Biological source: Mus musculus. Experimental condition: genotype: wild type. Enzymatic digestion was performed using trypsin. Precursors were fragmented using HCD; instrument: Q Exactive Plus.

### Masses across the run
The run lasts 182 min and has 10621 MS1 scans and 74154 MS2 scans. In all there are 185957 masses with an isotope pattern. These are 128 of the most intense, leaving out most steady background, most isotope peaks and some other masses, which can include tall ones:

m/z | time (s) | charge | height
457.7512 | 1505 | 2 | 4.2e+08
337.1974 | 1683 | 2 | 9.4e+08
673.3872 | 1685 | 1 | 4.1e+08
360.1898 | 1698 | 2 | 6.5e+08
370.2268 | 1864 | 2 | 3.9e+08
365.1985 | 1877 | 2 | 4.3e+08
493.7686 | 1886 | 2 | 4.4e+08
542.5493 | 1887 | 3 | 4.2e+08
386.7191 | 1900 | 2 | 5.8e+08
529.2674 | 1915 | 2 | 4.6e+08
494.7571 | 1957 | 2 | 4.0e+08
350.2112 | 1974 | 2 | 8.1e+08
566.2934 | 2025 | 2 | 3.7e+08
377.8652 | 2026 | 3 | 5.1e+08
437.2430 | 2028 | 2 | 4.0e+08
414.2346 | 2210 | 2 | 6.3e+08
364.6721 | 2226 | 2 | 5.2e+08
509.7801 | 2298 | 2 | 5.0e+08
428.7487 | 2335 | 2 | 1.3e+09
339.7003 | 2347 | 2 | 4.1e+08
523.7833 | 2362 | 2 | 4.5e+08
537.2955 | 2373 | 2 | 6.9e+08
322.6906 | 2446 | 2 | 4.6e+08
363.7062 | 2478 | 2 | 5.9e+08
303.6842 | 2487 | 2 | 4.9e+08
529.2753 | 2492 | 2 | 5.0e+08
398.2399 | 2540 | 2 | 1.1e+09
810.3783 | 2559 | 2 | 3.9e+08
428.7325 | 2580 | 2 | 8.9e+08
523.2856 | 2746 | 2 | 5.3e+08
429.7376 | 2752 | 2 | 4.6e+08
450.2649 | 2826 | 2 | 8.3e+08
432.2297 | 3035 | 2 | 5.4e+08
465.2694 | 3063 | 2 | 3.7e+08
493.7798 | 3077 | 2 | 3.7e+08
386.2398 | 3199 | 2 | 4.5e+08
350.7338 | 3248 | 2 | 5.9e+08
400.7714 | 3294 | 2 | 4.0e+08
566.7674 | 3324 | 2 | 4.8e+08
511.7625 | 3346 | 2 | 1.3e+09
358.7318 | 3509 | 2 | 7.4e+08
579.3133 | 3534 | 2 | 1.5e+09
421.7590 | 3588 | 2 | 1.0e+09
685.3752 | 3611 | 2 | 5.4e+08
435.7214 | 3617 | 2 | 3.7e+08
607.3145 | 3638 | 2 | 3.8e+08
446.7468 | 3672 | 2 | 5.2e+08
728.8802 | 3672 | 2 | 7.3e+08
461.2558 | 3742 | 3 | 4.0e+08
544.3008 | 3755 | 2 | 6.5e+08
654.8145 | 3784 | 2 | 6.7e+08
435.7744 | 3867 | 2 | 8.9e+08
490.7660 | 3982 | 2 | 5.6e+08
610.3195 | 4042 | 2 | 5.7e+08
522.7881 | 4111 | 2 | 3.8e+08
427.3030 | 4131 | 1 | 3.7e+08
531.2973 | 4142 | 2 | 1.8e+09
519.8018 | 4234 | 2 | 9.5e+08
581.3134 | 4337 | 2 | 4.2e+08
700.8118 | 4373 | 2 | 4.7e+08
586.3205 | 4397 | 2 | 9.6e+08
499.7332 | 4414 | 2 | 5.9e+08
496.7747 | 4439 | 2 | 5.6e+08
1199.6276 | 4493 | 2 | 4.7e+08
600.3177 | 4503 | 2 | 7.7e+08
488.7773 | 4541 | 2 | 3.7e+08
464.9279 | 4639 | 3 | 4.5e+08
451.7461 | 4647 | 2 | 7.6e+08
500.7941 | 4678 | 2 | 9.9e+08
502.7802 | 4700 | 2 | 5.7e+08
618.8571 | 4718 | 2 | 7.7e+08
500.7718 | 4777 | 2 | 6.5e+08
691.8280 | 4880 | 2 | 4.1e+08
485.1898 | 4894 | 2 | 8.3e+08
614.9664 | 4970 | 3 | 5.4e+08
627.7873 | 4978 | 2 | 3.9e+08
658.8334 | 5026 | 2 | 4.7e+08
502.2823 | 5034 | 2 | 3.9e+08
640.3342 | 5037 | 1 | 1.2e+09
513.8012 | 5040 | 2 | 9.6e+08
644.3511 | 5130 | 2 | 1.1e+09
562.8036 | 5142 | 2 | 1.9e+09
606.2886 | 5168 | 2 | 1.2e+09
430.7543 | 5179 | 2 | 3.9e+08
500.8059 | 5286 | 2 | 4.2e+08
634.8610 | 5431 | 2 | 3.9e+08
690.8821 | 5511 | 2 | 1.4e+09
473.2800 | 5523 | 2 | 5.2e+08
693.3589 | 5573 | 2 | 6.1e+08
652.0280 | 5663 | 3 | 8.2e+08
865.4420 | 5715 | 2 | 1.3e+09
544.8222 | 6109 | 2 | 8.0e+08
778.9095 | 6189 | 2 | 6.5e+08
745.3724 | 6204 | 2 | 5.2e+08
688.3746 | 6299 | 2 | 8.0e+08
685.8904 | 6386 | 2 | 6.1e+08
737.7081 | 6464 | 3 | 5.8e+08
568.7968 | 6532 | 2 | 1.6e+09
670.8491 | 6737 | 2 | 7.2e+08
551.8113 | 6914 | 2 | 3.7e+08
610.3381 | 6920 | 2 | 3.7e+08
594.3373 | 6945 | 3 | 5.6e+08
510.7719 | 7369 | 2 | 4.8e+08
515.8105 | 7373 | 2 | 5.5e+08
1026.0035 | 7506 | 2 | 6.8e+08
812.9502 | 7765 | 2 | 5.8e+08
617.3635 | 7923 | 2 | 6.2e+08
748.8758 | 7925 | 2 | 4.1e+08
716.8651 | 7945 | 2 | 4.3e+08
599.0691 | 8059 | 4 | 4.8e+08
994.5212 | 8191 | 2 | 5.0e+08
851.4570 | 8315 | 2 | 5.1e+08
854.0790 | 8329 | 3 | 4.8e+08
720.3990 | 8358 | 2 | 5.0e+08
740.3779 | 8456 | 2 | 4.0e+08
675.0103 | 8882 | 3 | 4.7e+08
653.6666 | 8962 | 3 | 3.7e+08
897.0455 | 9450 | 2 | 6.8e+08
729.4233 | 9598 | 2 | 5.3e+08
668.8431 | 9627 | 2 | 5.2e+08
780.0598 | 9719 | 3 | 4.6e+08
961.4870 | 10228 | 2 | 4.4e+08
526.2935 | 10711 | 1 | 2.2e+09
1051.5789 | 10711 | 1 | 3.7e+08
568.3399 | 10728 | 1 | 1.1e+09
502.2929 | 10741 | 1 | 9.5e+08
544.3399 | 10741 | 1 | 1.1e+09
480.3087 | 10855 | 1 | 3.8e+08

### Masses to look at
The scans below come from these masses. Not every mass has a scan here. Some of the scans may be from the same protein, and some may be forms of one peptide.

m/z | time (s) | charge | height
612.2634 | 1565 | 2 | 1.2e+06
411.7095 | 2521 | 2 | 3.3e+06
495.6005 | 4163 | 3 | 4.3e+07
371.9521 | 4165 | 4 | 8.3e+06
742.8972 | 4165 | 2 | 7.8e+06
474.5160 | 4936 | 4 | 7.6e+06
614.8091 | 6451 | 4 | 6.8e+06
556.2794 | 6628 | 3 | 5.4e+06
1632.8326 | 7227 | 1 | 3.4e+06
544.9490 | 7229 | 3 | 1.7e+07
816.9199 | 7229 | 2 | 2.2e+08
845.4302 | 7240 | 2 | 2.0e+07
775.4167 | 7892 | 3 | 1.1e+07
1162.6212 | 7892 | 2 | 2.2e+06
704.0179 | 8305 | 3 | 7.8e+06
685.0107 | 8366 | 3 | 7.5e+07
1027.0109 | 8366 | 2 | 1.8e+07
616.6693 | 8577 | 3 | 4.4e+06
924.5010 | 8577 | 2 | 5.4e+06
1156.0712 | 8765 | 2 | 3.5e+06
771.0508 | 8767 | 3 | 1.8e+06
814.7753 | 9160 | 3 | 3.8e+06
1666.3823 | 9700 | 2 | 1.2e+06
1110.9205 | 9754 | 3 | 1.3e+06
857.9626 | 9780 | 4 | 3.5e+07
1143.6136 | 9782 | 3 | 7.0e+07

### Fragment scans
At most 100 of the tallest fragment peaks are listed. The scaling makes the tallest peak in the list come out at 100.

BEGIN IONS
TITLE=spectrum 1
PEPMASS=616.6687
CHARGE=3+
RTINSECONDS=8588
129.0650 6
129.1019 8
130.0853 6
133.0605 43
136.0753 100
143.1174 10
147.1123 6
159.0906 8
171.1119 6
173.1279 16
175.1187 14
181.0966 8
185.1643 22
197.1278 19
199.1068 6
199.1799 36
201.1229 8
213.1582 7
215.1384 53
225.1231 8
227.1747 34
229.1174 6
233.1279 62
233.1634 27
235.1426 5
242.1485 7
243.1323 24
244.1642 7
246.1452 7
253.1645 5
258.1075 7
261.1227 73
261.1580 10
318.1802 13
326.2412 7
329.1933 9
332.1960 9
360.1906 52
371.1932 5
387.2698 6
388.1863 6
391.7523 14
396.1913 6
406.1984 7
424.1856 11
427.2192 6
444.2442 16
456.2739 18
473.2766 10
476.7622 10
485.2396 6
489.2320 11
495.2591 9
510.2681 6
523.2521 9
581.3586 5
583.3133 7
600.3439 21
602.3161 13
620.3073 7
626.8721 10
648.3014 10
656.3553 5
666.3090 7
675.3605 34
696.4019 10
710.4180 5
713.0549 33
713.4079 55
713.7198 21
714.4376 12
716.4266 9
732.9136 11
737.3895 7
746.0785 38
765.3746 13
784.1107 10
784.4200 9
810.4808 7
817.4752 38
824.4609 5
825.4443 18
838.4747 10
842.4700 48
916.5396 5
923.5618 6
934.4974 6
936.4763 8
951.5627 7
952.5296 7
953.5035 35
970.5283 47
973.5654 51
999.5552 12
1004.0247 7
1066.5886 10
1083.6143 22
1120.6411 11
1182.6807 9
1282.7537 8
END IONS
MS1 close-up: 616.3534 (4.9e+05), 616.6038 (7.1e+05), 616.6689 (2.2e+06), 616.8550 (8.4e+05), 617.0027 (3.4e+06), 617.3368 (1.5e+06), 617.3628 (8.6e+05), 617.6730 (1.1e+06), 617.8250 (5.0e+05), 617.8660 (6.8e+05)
Peptide matches: {"EIYPYVIQELRPTLN": "99%"}
Marked peaks:
mz,ion
133.0605,y_1
246.1452,y_2
444.2442,y_4
600.3439,y_5
842.4700,y_7
970.5283,y_8
1083.6143,y_9
1182.6807,y_10
243.1323,b_2
406.1984,b_3
666.3090,b_5
765.3746,b_6
229.1174,y_2-17
427.2192,y_4-17
583.3133,y_5-17
696.4019,y_6-17
824.4609,y_7-18
825.4443,y_7-17
953.5035,y_8-17
476.7622,y_8-18^2+
1066.5886,y_9-17
225.1231,b_2-18
388.1863,b_3-18
485.2396,b_4-18
648.3014,b_5-18
215.1384,a_2
737.3895,a_6
360.1906,internal-PYV
371.1932,internal-IQE
424.1856,internal-YPY
473.2766,internal-PYVI
523.2521,internal-YPYV
136.0753,imm. Y

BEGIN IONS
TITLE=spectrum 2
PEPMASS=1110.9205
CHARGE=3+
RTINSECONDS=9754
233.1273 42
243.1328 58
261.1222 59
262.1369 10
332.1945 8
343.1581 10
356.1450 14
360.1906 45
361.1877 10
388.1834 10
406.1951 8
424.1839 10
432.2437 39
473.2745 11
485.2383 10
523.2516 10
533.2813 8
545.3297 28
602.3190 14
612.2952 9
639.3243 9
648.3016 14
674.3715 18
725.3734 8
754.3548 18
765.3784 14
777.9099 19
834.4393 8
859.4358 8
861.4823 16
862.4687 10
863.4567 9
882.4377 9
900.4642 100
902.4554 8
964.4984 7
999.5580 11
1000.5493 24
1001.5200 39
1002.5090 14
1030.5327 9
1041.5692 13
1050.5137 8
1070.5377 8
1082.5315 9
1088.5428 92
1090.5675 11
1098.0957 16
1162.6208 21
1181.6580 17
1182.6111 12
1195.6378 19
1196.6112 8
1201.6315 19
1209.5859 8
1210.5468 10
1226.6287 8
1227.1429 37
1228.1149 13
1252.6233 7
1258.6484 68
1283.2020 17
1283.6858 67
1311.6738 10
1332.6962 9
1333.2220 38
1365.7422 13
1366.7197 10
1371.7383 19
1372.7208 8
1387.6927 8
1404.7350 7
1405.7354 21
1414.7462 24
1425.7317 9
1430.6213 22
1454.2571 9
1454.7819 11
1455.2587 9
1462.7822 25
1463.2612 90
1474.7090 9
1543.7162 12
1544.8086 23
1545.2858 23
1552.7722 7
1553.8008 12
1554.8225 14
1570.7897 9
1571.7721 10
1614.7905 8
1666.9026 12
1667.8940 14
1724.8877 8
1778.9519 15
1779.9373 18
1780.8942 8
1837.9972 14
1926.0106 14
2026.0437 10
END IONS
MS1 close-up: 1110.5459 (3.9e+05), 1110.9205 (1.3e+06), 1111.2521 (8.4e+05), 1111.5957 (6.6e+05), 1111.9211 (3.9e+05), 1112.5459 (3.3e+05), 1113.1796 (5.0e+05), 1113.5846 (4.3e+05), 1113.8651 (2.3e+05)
Relative to scan 1, the neutral mass is about 1482.76 Da heavier. Recurring here: scan 1's b_2, b_3 and b_6.
Peptide matches: {"EIYPYVIQ[Deamidated]ELRPTLNELGISTPEELGLDK": "99%"}
Marked peaks:
mz,ion
262.1369,y_2
432.2437,y_4
545.3297,y_5
674.3715,y_6
900.4642,y_8
1001.5200,y_9
1088.5428,y_10
1201.6315,y_11
1258.6484,y_12
1371.7383,y_13
1926.0106,y_18
1041.5692,y_19^2+
1098.0957,y_20^2+
1162.6208,y_21^2+
1227.1429,y_22^2+
1283.6858,y_23^2+
1333.2220,y_24^2+
1414.7462,y_25^2+
1463.2612,y_26^2+
1544.8086,y_27^2+
243.1328,b_2
406.1951,b_3
765.3784,b_6
1405.7354,b_11
1070.5377,y_10-18
1454.2571,y_26-18^2+
1454.7819,y_26-17^2+
388.1834,b_3-18
485.2383,b_4-18
648.3016,b_5-18
233.1273,internal-YP-28
261.1222,internal-YP
356.1450,internal-PEE
360.1906,internal-PYV
424.1839,internal-YPY
473.2745,internal-PYVI
523.2516,internal-YPYV
602.3190,internal-PYVIQ[Deamidated]

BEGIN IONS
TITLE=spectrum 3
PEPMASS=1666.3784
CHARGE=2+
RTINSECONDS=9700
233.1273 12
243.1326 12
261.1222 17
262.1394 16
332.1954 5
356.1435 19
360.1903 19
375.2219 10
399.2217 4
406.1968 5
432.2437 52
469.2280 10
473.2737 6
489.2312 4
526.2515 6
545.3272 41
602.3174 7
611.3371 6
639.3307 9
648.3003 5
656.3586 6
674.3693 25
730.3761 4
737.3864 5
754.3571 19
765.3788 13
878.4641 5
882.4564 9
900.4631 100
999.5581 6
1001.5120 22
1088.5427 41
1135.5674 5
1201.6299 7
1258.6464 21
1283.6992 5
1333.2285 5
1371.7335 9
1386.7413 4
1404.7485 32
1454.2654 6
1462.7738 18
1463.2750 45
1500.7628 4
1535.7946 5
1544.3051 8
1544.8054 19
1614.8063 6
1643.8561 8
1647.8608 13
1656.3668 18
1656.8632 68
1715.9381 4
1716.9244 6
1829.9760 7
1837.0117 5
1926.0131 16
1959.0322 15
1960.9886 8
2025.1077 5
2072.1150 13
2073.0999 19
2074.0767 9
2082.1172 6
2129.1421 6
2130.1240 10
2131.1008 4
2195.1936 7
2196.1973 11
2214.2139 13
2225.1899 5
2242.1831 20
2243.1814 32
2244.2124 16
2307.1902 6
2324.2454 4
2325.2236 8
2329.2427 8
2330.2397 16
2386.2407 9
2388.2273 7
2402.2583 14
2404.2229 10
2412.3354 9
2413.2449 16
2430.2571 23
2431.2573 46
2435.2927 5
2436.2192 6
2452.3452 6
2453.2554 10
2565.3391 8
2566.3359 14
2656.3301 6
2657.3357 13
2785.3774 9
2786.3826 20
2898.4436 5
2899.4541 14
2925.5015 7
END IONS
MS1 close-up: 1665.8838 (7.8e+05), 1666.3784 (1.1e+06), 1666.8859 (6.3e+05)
Peptide matches: {"EIYPYVIQELRPTLN[Deamidated]ELGISTPEELGLDK with an M+1 precursor": "55%", "EIYPYVIQELRPTLNELGISTPEELGLDK with an M+2 precursor": "35%"}
Either deamidation, or the instrument picked a heavier isotope.
Marked peaks (best match):
mz,ion
262.1394,y_2
375.2219,y_3
432.2437,y_4
545.3272,y_5
674.3693,y_6
900.4631,y_8
1001.5120,y_9
1088.5427,y_10
1201.6299,y_11
1258.6464,y_12
1371.7335,y_13
1500.7628,y_14
2196.1973,y_20
2325.2236,y_21
2453.2554,y_22
2566.3359,y_23
1283.6992,y_23^2+
1333.2285,y_24^2+
2925.5015,y_26
1463.2750,y_26^2+
1544.8054,y_27^2+
243.1326,b_2
406.1968,b_3
765.3788,b_6
878.4641,b_7
1135.5674,b_9
1404.7485,b_11
1715.9381,b_14
2073.0999,b_17
2130.1240,b_18
2243.1814,b_19
2330.2397,b_20
2431.2573,b_21
2657.3357,b_23
2786.3826,b_24
2899.4541,b_25
656.3586,y_6-18
882.4564,y_8-18
2307.1902,y_21-18
2435.2927,y_22-18
2436.2192,y_22-17
1454.2654,y_26-18^2+
1535.7946,y_27-18^2+
648.3003,b_5-18
1386.7413,b_11-18
2225.1899,b_19-18
2413.2449,b_21-18
737.3864,a_6
1656.8632,prec-18^2+
233.1273,internal-YP-28
261.1222,internal-YP
356.1435,internal-PEE
360.1903,internal-PYV
399.2217,internal-ISTP
469.2280,internal-PEEL
473.2737,internal-PYVI
526.2515,internal-PEELG
639.3307,internal-PEELGL
730.3761,internal-PYVIQE

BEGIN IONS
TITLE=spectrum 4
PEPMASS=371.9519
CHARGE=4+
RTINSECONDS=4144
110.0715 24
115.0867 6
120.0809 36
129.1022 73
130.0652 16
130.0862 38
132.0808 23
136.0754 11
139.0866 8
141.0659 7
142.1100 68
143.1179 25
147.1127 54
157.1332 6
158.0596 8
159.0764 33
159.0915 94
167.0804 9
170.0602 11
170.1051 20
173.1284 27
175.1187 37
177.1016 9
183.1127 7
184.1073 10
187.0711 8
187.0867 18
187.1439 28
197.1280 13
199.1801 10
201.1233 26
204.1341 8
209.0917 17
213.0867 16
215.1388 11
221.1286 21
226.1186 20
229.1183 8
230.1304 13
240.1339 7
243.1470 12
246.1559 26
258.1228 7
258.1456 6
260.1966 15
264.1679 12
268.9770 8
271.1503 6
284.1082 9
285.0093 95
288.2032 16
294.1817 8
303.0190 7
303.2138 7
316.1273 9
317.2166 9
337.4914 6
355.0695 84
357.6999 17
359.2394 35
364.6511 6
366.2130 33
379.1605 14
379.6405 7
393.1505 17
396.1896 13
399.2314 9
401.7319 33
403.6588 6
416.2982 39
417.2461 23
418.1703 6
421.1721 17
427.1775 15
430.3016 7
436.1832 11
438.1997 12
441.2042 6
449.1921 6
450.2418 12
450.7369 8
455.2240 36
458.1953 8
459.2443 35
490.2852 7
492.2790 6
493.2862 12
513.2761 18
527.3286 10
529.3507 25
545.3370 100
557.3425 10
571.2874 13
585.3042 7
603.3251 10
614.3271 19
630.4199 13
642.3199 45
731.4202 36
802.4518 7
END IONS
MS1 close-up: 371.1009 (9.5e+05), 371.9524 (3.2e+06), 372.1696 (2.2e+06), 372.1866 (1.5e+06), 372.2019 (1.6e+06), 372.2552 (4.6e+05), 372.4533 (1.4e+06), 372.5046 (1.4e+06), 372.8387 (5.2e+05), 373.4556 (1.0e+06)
Peptide matches: {"NKPDIDAWELRK": "99%"}
Marked peaks:
mz,ion
147.1127,y_1
303.2138,y_2
416.2982,y_3
545.3370,y_4
731.4202,y_5
366.2130,y_5^2+
802.4518,y_6
401.7319,y_6^2+
459.2443,y_7^2+
243.1470,b_2
455.2240,b_4
129.1022,y_1-18
130.0862,y_1-17
527.3286,y_4-18
264.1679,y_4-18^2+
357.6999,y_5-17^2+
450.2418,y_7-18^2+
450.7369,y_7-17^2+
226.1186,b_2-17
438.1997,b_4-17
399.2314,internal-ELR
159.0915,imm. W

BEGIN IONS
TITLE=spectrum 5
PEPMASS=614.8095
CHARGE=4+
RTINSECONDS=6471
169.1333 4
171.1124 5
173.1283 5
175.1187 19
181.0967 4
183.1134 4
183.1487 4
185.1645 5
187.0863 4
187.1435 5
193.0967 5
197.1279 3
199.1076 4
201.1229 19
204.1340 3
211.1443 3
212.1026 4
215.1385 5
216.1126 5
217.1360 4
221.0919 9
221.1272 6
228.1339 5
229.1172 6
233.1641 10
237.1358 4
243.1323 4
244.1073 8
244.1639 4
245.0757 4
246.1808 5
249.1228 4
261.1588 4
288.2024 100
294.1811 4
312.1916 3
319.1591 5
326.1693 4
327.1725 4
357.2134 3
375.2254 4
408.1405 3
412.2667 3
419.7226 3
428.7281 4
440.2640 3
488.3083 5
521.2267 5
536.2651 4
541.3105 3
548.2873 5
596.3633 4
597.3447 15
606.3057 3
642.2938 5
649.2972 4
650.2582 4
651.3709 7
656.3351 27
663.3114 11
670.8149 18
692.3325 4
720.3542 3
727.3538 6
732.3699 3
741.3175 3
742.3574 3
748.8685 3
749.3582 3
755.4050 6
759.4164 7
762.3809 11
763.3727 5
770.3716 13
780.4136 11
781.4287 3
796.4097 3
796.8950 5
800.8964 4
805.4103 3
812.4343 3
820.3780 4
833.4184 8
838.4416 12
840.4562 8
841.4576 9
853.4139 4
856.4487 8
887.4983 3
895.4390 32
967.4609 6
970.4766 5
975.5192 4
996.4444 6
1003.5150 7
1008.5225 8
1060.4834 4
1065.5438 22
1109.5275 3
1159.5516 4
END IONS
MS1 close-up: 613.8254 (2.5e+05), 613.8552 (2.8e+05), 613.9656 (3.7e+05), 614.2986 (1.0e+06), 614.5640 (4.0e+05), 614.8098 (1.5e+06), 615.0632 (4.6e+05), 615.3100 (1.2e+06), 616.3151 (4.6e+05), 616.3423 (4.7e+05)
Peptide matches: {"RLAAEDVTFIGPDTHAIQAMGDK": "99%"}
Marked peaks:
mz,ion
319.1591,y_3
649.2972,y_6
762.3809,y_7
833.4184,y_8
970.4766,y_9
536.2651,y_10^2+
670.8149,y_13^2+
727.3538,y_14^2+
800.8964,y_15^2+
412.2667,b_4
541.3105,b_5
656.3351,b_6
755.4050,b_7
856.4487,b_8
428.7281,b_8^2+
1003.5150,b_9
732.3699,b_21^3+
838.4416,b_8-18
419.7226,b_8-18^2+
975.5192,a_9

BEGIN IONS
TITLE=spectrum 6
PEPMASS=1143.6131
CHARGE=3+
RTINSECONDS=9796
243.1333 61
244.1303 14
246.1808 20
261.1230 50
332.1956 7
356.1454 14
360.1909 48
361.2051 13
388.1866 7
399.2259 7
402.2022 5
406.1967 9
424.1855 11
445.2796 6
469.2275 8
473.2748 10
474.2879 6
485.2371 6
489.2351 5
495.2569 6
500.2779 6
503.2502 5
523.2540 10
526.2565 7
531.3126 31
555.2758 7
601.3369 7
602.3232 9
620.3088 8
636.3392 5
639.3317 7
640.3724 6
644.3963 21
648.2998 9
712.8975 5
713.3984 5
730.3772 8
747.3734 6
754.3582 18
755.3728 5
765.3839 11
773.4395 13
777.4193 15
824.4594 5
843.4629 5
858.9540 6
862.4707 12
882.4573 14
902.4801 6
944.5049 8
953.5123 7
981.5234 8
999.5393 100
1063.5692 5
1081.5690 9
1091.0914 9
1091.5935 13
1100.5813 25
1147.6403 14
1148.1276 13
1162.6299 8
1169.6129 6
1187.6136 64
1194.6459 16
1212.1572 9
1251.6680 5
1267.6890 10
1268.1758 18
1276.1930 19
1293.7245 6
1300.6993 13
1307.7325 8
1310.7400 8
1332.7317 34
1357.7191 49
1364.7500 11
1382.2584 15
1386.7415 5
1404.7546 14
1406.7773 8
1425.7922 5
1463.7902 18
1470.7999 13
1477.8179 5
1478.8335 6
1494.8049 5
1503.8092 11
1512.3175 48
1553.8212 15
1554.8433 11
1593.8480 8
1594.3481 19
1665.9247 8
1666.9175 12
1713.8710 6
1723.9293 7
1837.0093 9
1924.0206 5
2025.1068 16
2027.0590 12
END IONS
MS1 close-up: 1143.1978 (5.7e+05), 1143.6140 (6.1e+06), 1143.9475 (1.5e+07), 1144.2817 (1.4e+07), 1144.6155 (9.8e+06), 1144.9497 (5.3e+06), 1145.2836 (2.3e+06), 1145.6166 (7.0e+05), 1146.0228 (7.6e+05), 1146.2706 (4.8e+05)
Relative to scan 1, this peptide measures about 1580.83 Da heavier. The peaks in common include that scan's b_2, b_3 and b_6.
Peptide matches: {"EIYPYVIQELRPTLNELGISTPEELGLDKV": "99%"}
Marked peaks:
mz,ion
246.1808,y_2
361.2051,y_3
474.2879,y_4
531.3126,y_5
644.3963,y_6
773.4395,y_7
902.4801,y_8
999.5393,y_9
1100.5813,y_10
1187.6136,y_11
1300.6993,y_12
1357.7191,y_13
1470.7999,y_14
1091.0914,y_20^2+
1147.6403,y_21^2+
1212.1572,y_22^2+
1276.1930,y_23^2+
1332.7317,y_24^2+
1382.2584,y_25^2+
1463.7902,y_26^2+
1512.3175,y_27^2+
1593.8480,y_28^2+
243.1333,b_2
406.1967,b_3
503.2502,b_4
765.3839,b_6
1404.7546,b_11
981.5234,y_9-18
1169.6129,y_11-18
1503.8092,y_27-17^2+
388.1866,b_3-18
485.2371,b_4-18
648.2998,b_5-18
747.3734,b_6-18
1386.7415,b_11-18
244.1303,internal-DK
261.1230,internal-YP
356.1454,internal-PEE
360.1909,internal-PYV
399.2259,internal-ISTP
424.1855,internal-YPY
469.2275,internal-PEEL
473.2748,internal-PYVI
523.2540,internal-YPYV
555.2758,internal-PTLNE
601.3369,internal-PYVIQ
639.3317,internal-PEELGL
730.3772,internal-PYVIQE
1091.5935,y_20^2+ 13C
1594.3481,y_28^2+ 13C

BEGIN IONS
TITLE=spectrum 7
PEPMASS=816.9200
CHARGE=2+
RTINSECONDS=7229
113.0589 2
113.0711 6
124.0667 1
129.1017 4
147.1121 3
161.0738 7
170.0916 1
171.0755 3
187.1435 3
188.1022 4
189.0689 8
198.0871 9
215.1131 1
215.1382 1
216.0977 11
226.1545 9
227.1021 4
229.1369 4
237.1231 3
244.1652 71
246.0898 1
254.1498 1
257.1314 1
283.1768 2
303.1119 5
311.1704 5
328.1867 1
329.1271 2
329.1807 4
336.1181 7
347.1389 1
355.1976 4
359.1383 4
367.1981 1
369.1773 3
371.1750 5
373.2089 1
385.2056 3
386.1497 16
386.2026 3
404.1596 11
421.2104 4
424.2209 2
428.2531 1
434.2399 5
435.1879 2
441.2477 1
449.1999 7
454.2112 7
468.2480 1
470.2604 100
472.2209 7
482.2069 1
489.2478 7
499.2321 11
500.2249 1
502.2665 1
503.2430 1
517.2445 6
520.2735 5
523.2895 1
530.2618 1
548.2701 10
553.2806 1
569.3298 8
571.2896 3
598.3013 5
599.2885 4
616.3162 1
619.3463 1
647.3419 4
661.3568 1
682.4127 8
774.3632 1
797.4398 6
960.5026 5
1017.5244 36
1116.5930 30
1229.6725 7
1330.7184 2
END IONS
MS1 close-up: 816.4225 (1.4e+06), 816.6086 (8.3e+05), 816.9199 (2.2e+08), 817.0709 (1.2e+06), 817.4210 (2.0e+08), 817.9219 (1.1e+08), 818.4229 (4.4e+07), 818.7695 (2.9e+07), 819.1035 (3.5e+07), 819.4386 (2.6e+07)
Peptide matches: {"GMNTLVGYDLVPEPK": "99%"}
Marked peaks:
mz,ion
147.1121,y_1
244.1652,y_2
373.2089,y_3
470.2604,y_4
569.3298,y_5
682.4127,y_6
797.4398,y_7
960.5026,y_8
1017.5244,y_9
1116.5930,y_10
1229.6725,y_11
1330.7184,y_12
189.0689,b_2
303.1119,b_3
404.1596,b_4
517.2445,b_5
616.3162,b_6
129.1017,y_1-18
226.1545,y_2-18
355.1976,y_3-18
386.1497,b_4-18
499.2321,b_5-18
598.3013,b_6-18
599.2885,b_6-17
161.0738,a_2
489.2478,a_5
187.1435,internal-TL-28
188.1022,internal-NT-28
198.0871,internal-NT-18
215.1382,internal-TL
216.0977,internal-NT
227.1021,internal-PE
246.0898,internal-MN
311.1704,internal-NTL-18
328.1867,internal-DLV
329.1271,internal-MNT-18
329.1807,internal-NTL
336.1181,internal-GYD
347.1389,internal-MNT
428.2531,internal-NTLV
435.1879,internal-VGYD
449.1999,internal-GYDL

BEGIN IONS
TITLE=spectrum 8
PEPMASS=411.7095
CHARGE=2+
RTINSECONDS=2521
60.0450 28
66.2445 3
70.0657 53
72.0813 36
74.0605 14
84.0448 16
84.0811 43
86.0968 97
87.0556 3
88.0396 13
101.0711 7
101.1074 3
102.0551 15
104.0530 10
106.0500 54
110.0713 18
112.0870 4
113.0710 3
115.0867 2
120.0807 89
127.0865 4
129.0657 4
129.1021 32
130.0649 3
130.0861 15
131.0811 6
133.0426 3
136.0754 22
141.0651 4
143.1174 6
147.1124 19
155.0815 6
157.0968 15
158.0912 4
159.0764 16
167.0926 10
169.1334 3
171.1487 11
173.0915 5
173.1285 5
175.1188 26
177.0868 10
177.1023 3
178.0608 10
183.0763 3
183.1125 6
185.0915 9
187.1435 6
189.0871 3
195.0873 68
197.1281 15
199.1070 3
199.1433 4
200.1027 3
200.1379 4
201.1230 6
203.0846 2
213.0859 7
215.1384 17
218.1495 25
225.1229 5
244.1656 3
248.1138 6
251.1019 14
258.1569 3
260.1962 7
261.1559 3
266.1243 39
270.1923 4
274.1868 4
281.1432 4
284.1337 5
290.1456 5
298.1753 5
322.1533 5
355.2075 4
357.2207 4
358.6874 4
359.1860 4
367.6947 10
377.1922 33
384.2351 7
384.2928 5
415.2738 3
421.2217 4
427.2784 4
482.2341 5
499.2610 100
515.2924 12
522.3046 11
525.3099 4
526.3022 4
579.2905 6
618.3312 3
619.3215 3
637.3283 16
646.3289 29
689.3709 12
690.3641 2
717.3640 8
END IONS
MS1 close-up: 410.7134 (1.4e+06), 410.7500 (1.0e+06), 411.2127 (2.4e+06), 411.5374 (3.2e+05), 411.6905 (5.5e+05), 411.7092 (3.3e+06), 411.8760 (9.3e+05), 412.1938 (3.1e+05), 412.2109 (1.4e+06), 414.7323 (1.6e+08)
Peptide matches: {"RLNDFAS": "90%"}
Marked peaks:
mz,ion
106.0500,y_1
177.0868,y_2
270.1923,b_2
384.2351,b_3
499.2610,b_4
646.3289,b_5
717.3640,b_6
359.1860,b_6^2+
88.0396,y_1-18
159.0764,y_2-18
482.2341,b_4-17
618.3312,a_5
689.3709,a_6
60.0450,imm. S
86.0968,imm. L/I
87.0556,imm. N
112.0870,imm. R-17
120.0807,imm. F

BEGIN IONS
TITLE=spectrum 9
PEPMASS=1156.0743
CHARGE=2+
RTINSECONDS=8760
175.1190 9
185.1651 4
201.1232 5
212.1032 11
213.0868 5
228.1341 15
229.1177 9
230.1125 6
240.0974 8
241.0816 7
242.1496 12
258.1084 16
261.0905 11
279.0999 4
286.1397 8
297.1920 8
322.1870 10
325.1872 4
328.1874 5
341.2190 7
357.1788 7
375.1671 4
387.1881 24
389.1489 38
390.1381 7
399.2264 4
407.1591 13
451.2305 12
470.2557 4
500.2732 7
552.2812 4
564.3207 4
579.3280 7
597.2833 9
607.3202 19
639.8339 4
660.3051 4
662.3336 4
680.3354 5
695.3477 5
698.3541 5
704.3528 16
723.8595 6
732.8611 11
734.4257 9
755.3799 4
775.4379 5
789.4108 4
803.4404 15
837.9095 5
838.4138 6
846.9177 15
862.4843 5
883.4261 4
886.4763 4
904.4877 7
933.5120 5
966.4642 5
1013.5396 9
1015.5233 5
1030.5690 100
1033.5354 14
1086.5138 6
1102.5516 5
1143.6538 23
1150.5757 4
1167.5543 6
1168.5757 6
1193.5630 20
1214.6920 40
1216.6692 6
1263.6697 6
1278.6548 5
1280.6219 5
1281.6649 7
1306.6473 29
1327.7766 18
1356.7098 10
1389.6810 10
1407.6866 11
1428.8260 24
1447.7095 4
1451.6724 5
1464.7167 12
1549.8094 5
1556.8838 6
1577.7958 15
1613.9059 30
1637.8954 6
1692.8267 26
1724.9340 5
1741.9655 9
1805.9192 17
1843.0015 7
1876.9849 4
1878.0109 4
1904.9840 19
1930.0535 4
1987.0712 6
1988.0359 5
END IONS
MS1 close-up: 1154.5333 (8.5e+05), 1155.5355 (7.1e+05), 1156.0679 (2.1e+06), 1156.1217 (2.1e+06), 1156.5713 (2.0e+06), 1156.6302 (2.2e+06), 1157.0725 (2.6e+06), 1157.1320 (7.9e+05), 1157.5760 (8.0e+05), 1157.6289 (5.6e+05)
Peptide matches: {"LQVEHPVTEC[Carbamidomethyl]ITGLDLVQEM": "99%"}
Marked peaks:
mz,ion
279.0999,y_2
407.1591,y_3
242.1496,b_2
341.2190,b_3
470.2557,b_4
607.3202,b_5
803.4404,b_7
904.4877,b_8
1033.5354,b_9
1193.5630,b_10
597.2833,b_10^2+
1306.6473,b_11
1407.6866,b_12
704.3528,b_12^2+
1464.7167,b_13
732.8611,b_13^2+
1577.7958,b_14
789.4108,b_14^2+
1692.8267,b_15
846.9177,b_15^2+
1805.9192,b_16
1904.9840,b_17
261.0905,y_2-18
389.1489,y_3-18
390.1381,y_3-17
886.4763,b_8-18
1015.5233,b_9-18
1389.6810,b_12-18
695.3477,b_12-18^2+
723.8595,b_13-18^2+
837.9095,b_15-18^2+
579.3280,a_5
1278.6548,a_11
1549.8094,a_14
1876.9849,a_17
286.1397,internal-GLD
328.1874,internal-DLV
357.1788,internal-QVE
375.1671,internal-C[Carbamidomethyl]IT
387.1881,internal-TGLD
399.2264,internal-GLDL
838.4138,b_15-18^2+ 13C

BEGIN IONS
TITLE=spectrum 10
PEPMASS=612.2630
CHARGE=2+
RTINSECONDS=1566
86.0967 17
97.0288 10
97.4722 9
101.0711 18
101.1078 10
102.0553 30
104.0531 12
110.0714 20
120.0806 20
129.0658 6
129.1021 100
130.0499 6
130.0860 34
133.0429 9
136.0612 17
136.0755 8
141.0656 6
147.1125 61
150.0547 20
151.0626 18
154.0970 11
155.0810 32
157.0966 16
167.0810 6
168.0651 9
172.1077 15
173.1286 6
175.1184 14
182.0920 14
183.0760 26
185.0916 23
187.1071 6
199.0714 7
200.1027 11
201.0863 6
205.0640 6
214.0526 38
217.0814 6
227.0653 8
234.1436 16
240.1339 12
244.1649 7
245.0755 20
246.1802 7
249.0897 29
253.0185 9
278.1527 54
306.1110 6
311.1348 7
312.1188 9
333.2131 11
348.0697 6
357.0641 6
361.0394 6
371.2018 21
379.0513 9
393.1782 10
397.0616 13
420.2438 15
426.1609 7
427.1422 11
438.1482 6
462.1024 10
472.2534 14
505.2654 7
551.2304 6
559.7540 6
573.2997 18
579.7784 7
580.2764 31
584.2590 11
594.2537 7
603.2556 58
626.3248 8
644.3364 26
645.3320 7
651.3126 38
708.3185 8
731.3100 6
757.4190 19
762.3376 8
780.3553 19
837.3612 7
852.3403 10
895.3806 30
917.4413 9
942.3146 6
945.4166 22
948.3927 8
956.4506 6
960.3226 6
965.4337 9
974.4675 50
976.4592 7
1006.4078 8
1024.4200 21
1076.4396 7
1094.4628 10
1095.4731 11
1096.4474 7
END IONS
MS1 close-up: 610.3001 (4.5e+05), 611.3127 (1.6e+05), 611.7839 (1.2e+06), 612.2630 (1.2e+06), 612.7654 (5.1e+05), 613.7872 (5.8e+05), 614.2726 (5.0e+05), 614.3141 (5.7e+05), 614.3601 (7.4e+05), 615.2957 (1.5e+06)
Peptide matches: {"QAEDEAC[Carbamidomethyl]SSVK": "99%"}
Marked peaks:
mz,ion
147.1125,y_1
246.1802,y_2
333.2131,y_3
420.2438,y_4
580.2764,y_5
651.3126,y_6
780.3553,y_7
895.3806,y_8
1024.4200,y_9
200.1027,b_2
129.1021,y_1-18
130.0860,y_1-17
762.3376,y_7-18
1006.4078,y_9-18
182.0920,b_2-18
183.0760,b_2-17
311.1348,b_3-18
312.1188,b_3-17
426.1609,b_4-18
427.1422,b_4-17
101.0711,a_1
172.1077,a_2
603.2556,prec-18^2+
101.1078,imm. K
102.0553,imm. E
133.0429,imm. C(cam)
Apparently also in the isolation window: TM[Oxidation]GC[Carbamidomethyl]LATTHSK, 2+, precursor 611.78. Ions: y_2 234.1436, b_2 249.0897, b_3 306.1110, y_3 371.2018, y_4 472.2534, y_5 573.2997, y_6 644.3364, y_7 757.4190, y_9 974.4675

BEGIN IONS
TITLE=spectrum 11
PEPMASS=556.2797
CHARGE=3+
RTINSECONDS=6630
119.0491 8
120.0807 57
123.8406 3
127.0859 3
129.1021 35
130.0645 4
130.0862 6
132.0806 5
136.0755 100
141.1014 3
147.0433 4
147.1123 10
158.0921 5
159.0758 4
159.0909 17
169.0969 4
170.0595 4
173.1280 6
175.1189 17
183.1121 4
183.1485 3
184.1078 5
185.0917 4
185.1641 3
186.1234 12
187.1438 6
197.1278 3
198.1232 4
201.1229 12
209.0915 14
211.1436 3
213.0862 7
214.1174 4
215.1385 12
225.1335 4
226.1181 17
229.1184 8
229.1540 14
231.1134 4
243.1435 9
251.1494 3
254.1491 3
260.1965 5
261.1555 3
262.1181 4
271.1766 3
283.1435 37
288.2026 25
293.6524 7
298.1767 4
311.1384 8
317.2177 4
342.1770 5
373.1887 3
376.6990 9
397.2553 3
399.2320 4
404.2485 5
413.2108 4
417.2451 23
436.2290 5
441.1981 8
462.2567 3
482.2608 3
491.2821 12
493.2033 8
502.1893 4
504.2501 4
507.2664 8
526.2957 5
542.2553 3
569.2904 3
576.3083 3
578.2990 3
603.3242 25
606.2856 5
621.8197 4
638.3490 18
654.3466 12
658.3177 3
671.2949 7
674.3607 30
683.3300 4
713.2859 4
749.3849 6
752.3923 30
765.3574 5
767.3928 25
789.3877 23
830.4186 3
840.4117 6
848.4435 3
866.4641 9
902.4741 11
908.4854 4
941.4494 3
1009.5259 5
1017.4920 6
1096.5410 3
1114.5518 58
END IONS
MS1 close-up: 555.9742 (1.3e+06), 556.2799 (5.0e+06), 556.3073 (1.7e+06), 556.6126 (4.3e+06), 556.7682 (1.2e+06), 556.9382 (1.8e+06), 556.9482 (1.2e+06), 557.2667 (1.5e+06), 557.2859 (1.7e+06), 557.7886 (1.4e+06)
Peptide matches: {"YFNKPDIDAWELR": "99%"}
Marked peaks:
mz,ion
175.1189,y_1
288.2026,y_2
417.2451,y_3
603.3242,y_4
674.3607,y_5
789.3877,y_6
902.4741,y_7
1017.4920,y_8
1114.5518,y_9
311.1384,b_2
765.3574,b_6
158.0921,y_1-17
271.1766,y_2-17
399.2320,y_3-18
293.6524,y_4-17^2+
1096.5410,y_9-18
283.1435,a_2
185.0917,internal-PD-28
201.1229,internal-DI-28
213.0862,internal-PD
229.1184,internal-DI
243.1435,internal-NK
262.1181,internal-FN
441.1981,internal-PDID
502.1893,internal-DAWE
120.0807,imm. F
136.0755,imm. Y
159.0909,imm. W

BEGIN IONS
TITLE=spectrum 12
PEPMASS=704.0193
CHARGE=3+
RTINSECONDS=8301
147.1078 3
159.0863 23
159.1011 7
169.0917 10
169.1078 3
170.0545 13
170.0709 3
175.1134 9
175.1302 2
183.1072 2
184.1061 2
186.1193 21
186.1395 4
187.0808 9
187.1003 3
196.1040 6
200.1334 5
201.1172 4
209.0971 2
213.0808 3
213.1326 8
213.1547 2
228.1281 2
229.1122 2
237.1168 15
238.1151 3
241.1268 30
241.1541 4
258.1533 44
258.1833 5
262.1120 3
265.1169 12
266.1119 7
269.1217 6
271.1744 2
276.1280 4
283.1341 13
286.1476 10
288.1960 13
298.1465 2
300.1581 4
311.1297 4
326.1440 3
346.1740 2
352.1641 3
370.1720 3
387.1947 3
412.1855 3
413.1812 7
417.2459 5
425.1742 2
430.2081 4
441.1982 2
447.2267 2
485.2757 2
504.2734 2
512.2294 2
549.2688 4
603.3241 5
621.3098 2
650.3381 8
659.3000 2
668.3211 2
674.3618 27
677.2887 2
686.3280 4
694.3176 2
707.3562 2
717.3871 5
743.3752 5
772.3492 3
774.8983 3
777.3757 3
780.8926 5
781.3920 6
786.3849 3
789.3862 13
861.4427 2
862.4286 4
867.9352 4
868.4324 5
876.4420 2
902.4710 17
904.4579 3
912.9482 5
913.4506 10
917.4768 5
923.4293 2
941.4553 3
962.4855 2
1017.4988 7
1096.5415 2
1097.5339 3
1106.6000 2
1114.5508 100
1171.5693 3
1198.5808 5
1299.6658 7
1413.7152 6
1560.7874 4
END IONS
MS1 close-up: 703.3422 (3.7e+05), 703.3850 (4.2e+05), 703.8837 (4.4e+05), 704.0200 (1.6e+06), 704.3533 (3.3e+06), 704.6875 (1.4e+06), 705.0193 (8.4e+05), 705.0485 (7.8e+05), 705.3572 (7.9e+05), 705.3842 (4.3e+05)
Relative to scan 11, this peptide measures about 443.22 Da heavier. The peaks in common include that scan's y_3, y_4, y_5, y_6, y_7, y_8 and y_9.
Peptide matches: {"WVTYFNK[Carbamidomethyl]PDIDAWELR": "75%", "other": "25%"}
Marked peaks:
mz,ion
417.2459,y_3
603.3241,y_4
674.3618,y_5
789.3862,y_6
902.4710,y_7
1017.4988,y_8
1114.5508,y_9
1299.6658,y_10
650.3381,y_10^2+
1413.7152,y_11
707.3562,y_11^2+
1560.7874,y_12
780.8926,y_12^2+
862.4286,y_13^2+
912.9482,y_14^2+
962.4855,y_15^2+
271.1744,y_2-17
1096.5415,y_9-18
1097.5339,y_9-17
549.2688,y_9-17^2+
412.1855,internal-TYF
441.1982,internal-PDID
781.3920,y_12^2+ 13C
913.4506,y_14^2+ 13C

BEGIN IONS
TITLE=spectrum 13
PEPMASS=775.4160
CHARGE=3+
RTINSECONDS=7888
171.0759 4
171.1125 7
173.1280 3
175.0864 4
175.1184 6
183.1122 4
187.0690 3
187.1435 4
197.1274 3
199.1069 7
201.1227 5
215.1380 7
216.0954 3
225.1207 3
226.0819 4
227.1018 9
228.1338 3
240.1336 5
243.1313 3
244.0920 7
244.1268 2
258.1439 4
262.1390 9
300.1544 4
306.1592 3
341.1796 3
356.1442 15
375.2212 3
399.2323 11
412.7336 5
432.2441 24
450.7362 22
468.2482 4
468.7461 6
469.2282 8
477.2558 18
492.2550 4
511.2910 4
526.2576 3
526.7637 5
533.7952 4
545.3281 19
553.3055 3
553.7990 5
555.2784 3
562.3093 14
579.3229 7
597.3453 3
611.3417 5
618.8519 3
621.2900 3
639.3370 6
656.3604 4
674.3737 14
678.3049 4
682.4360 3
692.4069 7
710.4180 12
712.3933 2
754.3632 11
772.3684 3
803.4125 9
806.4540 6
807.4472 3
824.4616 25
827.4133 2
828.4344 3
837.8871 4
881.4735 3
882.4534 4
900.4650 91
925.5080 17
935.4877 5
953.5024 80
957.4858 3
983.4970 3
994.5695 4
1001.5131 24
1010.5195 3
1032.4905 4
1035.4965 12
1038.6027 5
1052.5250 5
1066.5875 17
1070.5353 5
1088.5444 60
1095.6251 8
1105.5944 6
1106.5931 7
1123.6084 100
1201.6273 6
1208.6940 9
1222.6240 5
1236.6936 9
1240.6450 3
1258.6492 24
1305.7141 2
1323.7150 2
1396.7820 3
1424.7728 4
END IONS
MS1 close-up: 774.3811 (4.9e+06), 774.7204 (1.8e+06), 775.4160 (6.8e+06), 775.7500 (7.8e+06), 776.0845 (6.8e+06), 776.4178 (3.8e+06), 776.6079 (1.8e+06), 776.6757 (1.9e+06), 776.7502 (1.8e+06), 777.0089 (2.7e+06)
Against scan 2, this peptide measures about 1006.51 Da lighter. The peaks in common include that scan's y_4, y_5, y_6, y_8, y_9, y_10, y_11 and y_12. Moved by the same mass: scan 2's b_11 to 399.2323 (b_3 here).
Peptide matches: {"ELRPTLNELGISTPEELGLDK": "99%"}
Marked peaks:
mz,ion
262.1390,y_2
375.2212,y_3
432.2441,y_4
545.3281,y_5
674.3737,y_6
803.4125,y_7
900.4650,y_8
450.7362,y_8^2+
1001.5131,y_9
1088.5444,y_10
1201.6273,y_11
1258.6492,y_12
243.1313,b_2
399.2323,b_3
710.4180,b_6
824.4616,b_7
412.7336,b_7^2+
953.5024,b_8
477.2558,b_8^2+
1066.5875,b_9
533.7952,b_9^2+
1123.6084,b_10
562.3093,b_10^2+
1236.6936,b_11
618.8519,b_11^2+
1323.7150,b_12
1424.7728,b_13
244.1268,y_2-18
656.3604,y_6-18
882.4534,y_8-18
983.4970,y_9-18
492.2550,y_9-18^2+
1070.5353,y_10-18
1240.6450,y_12-18
225.1207,b_2-18
240.1336,b_4-17^2+
579.3229,b_5-18
692.4069,b_6-18
806.4540,b_7-18
935.4877,b_8-18
468.2482,b_8-18^2+
468.7461,b_8-17^2+
1105.5944,b_10-18
553.3055,b_10-18^2+
553.7990,b_10-17^2+
1305.7141,b_12-18
215.1380,a_2
925.5080,a_8
1208.6940,a_11
1396.7820,a_13
171.1125,internal-LG
173.1280,internal-IS-28
183.1122,internal-IS-18
199.1069,internal-PT
201.1227,internal-IS
216.0954,internal-NE-28
226.0819,internal-NE-18
227.1018,internal-PE
228.1338,internal-LN
244.0920,internal-NE
258.1439,internal-GIS
300.1544,internal-ELG
356.1442,internal-PEE
469.2282,internal-PEEL
555.2784,internal-PTLNE
639.3370,internal-PEELGL
1106.5931,b_10-18 13C

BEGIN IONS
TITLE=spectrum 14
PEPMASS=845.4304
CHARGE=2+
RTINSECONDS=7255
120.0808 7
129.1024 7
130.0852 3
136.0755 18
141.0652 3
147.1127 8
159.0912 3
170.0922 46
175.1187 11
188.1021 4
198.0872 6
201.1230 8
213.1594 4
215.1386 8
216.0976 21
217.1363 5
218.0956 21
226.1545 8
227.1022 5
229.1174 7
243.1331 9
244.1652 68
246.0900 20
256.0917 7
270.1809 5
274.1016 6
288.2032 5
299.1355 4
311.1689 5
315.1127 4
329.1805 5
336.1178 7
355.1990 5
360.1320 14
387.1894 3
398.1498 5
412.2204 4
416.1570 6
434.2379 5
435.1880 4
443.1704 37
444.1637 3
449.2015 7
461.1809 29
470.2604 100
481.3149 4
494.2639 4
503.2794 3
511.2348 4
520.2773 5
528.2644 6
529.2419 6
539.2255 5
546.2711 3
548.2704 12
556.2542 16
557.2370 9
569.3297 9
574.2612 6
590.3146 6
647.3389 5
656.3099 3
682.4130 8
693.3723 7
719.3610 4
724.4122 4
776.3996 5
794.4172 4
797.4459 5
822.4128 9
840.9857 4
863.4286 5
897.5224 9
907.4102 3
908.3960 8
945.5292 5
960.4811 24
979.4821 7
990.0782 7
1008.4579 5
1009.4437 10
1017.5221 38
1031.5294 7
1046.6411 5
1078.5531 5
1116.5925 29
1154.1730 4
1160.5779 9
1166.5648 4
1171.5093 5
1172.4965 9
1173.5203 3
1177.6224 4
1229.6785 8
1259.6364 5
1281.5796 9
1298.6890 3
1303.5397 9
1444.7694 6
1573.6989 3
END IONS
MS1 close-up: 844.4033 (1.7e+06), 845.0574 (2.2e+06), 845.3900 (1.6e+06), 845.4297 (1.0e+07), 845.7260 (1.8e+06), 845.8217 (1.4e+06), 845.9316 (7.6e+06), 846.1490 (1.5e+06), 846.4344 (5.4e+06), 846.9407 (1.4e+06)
Relative to scan 7, this peptide measures about 57.02 Da heavier. The peaks in common include that scan's y_2, y_4, y_5, y_6, y_7, y_9, y_10 and y_11. Shifted by that mass: scan 7's b_2 to 246.0900, b_3 to 360.1320, b_4 to 461.1809, b_5 to 574.2612.
Peptide matches: {"[Carbamidomethyl]-GMNTLVGYDLVPEPK": "70%", "other": "30%"}
Marked peaks:
mz,ion
147.1127,y_1
244.1652,y_2
470.2604,y_4
569.3297,y_5
682.4130,y_6
797.4459,y_7
1017.5221,y_9
1116.5925,y_10
1229.6785,y_11
1444.7694,y_13
246.0900,b_2
360.1320,b_3
461.1809,b_4
574.2612,b_5
129.1024,y_1-18
130.0852,y_1-17
226.1545,y_2-18
355.1990,y_3-18
443.1704,b_4-18
556.2542,b_5-18
557.2370,b_5-17
656.3099,b_6-17
218.0956,a_2
546.2711,a_5
188.1021,internal-NT-28
198.0872,internal-NT-18
201.1230,internal-DL-28
213.1594,internal-LV
215.1386,internal-TL
216.0976,internal-NT
227.1022,internal-PE
229.1174,internal-DL
270.1809,internal-LVG
311.1689,internal-NTL-18
329.1805,internal-NTL
336.1178,internal-GYD
435.1880,internal-VGYD
449.2015,internal-GYDL
136.0755,imm. Y

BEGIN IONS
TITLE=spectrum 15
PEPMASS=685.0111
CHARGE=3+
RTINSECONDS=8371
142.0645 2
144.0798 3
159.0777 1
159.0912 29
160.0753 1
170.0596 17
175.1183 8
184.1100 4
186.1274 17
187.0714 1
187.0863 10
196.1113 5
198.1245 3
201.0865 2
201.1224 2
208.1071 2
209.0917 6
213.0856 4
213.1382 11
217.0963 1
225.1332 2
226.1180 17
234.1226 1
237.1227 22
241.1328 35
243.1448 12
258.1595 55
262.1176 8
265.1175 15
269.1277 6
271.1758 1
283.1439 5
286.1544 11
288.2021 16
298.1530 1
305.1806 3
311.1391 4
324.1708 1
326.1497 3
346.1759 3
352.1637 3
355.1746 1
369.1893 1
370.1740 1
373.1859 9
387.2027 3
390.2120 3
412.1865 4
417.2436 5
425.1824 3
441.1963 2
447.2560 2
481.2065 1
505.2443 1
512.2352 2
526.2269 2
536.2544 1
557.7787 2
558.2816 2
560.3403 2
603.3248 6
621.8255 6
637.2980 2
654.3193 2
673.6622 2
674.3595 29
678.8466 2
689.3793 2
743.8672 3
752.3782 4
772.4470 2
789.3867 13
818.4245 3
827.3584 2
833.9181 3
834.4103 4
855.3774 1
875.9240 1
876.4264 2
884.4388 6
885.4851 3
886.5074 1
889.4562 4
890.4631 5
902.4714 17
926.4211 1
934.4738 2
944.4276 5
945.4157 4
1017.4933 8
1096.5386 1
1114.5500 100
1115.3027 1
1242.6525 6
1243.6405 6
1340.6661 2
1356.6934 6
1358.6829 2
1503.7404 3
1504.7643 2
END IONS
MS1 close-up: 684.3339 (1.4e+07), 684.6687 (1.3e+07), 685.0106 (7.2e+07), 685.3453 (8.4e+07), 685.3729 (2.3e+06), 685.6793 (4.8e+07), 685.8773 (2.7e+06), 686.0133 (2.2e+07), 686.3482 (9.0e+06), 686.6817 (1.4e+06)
Against scan 11, the neutral mass is about 386.19 Da heavier. Recurring here: that scan's y_2, y_3, y_4, y_5, y_6, y_7, y_8 and y_9.
Peptide matches: {"WVTYFNKPDIDAWELR": "99%"}
Marked peaks:
mz,ion
175.1183,y_1
288.2021,y_2
417.2436,y_3
603.3248,y_4
674.3595,y_5
789.3867,y_6
902.4714,y_7
1017.4933,y_8
1114.5500,y_9
557.7787,y_9^2+
1242.6525,y_10
621.8255,y_10^2+
1356.6934,y_11
678.8466,y_11^2+
1503.7404,y_12
752.3782,y_12^2+
833.9181,y_13^2+
884.4388,y_14^2+
286.1544,b_2
387.2027,b_3
271.1758,y_2-17
1096.5386,y_9-18
743.8672,y_12-17^2+
875.9240,y_14-17^2+
369.1893,b_3-18
258.1595,a_2
159.0777,internal-DA-28
187.0714,internal-DA
201.1224,internal-VT
213.0856,internal-PD
234.1226,internal-FN-28
237.1227,internal-TY-28
243.1448,internal-NK
262.1176,internal-FN
265.1175,internal-TY
283.1439,internal-YF-28
311.1391,internal-YF
390.2120,internal-FNK
412.1865,internal-TYF
425.1824,internal-YFN
441.1963,internal-PDID
512.2352,internal-PDIDA
526.2269,internal-TYFN
159.0912,imm. W
558.2816,y_9^2+ 13C

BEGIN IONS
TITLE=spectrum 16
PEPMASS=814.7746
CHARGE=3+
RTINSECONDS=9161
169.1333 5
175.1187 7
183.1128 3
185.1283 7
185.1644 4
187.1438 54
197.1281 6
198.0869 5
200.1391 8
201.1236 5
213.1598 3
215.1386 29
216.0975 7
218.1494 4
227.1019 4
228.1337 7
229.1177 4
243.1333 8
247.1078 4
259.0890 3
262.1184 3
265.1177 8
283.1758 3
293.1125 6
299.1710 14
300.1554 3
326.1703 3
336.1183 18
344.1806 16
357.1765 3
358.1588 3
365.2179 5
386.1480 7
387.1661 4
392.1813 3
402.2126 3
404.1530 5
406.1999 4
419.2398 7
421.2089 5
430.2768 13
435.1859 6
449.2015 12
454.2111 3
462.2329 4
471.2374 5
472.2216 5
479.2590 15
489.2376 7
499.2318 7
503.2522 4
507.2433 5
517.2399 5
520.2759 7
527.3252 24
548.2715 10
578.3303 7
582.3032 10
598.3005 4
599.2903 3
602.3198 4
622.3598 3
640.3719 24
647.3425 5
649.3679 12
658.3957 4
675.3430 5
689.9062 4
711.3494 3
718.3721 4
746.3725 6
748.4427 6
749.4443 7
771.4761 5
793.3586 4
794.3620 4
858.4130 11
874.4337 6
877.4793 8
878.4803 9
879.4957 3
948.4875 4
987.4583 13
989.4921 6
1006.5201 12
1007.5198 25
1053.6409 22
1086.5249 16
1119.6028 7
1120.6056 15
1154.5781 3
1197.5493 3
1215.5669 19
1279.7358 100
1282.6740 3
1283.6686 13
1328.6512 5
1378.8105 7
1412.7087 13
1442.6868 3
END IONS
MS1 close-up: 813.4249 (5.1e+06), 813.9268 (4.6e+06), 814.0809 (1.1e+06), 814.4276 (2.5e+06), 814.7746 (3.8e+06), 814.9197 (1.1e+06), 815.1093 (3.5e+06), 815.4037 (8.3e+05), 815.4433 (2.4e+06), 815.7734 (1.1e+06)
Peptide matches: {"GMNTLVGYDLVPEPK[Carbamidomethyl]IIDAALR": "40%", "other": "60%"}
Marked peaks:
mz,ion
175.1187,y_1
430.2768,y_4
771.4761,y_7
1053.6409,y_9
527.3252,y_9^2+
1279.7358,y_11
640.3719,y_11^2+
1378.8105,y_12
689.9062,y_12^2+
517.2399,b_5
386.1480,b_4-18
499.2318,b_5-18
598.3005,b_6-18
599.2903,b_6-17
300.1554,internal-IDA
326.1703,internal-VPE
336.1183,internal-GYD
392.1813,internal-YDL
435.1859,internal-VGYD
449.2015,internal-GYDL
622.3598,internal-PEPK[Carbamidomethyl]I

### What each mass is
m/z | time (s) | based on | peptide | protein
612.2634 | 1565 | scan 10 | QAEDEAC[Carbamidomethyl]SSVK | Miga1
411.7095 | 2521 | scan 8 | RLNDFAS | Cox5a
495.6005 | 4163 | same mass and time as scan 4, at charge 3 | NKPDIDAWELRK | Cox5a
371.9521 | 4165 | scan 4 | NKPDIDAWELRK | Cox5a
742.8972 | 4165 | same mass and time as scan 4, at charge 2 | NKPDIDAWELRK | Cox5a
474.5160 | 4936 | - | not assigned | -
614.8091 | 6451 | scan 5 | RLAAEDVTFIGPDTHAIQAMGDK | Pcca
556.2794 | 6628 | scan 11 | YFNKPDIDAWELR | Cox5a
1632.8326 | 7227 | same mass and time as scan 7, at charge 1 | GMNTLVGYDLVPEPK | Cox5a
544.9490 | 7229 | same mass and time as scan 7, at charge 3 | GMNTLVGYDLVPEPK | Cox5a
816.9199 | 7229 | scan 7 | GMNTLVGYDLVPEPK | Cox5a
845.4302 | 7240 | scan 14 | [Carbamidomethyl]-GMNTLVGYDLVPEPK (uncertain) | Cox5a, if the peptide is right
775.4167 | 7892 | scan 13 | ELRPTLNELGISTPEELGLDK | Cox5a
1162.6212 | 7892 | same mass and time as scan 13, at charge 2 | ELRPTLNELGISTPEELGLDK | Cox5a
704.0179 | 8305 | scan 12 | WVTYFNK[Carbamidomethyl]PDIDAWELR (uncertain) | Cox5a, if the peptide is right
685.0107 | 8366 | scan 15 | WVTYFNKPDIDAWELR | Cox5a
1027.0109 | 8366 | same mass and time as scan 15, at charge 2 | WVTYFNKPDIDAWELR | Cox5a
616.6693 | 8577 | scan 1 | EIYPYVIQELRPTLN | Cox5a
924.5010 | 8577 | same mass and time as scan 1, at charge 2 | EIYPYVIQELRPTLN | Cox5a
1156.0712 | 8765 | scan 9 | LQVEHPVTEC[Carbamidomethyl]ITGLDLVQEM | Pcca
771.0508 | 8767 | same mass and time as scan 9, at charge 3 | LQVEHPVTEC[Carbamidomethyl]ITGLDLVQEM | Pcca
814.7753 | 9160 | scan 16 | GMNTLVGYDLVPEPK[Carbamidomethyl]IIDAALR (only a guess) | Cox5a, if the peptide is right
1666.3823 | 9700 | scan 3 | EIYPYVIQELRPTLN[Deamidated]ELGISTPEELGLDK with an M+1 precursor (uncertain) | Cox5a
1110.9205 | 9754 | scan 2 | EIYPYVIQ[Deamidated]ELRPTLNELGISTPEELGLDK | Cox5a
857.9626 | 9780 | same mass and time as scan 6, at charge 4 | EIYPYVIQELRPTLNELGISTPEELGLDKV | Cox5a
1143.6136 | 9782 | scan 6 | EIYPYVIQELRPTLNELGISTPEELGLDKV | Cox5a

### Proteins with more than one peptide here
- Scans 1, 2, 3, 4, 6, 7, 8, 11, 13 and 15: 9 peptides of Cytochrome c oxidase subunit 5A, mitochondrial (Cox5a, P12787). These scans cover residues 52-83, 94-100 and 117-146 of its 146 residues. Scans 12, 14 and 16 may belong here too.
- Scans 5 and 9: 2 peptides of Propionyl-CoA carboxylase alpha chain, mitochondrial (Pcca, Q91ZA3). These scans cover residues 151-173 and 350-369 of its 724 residues.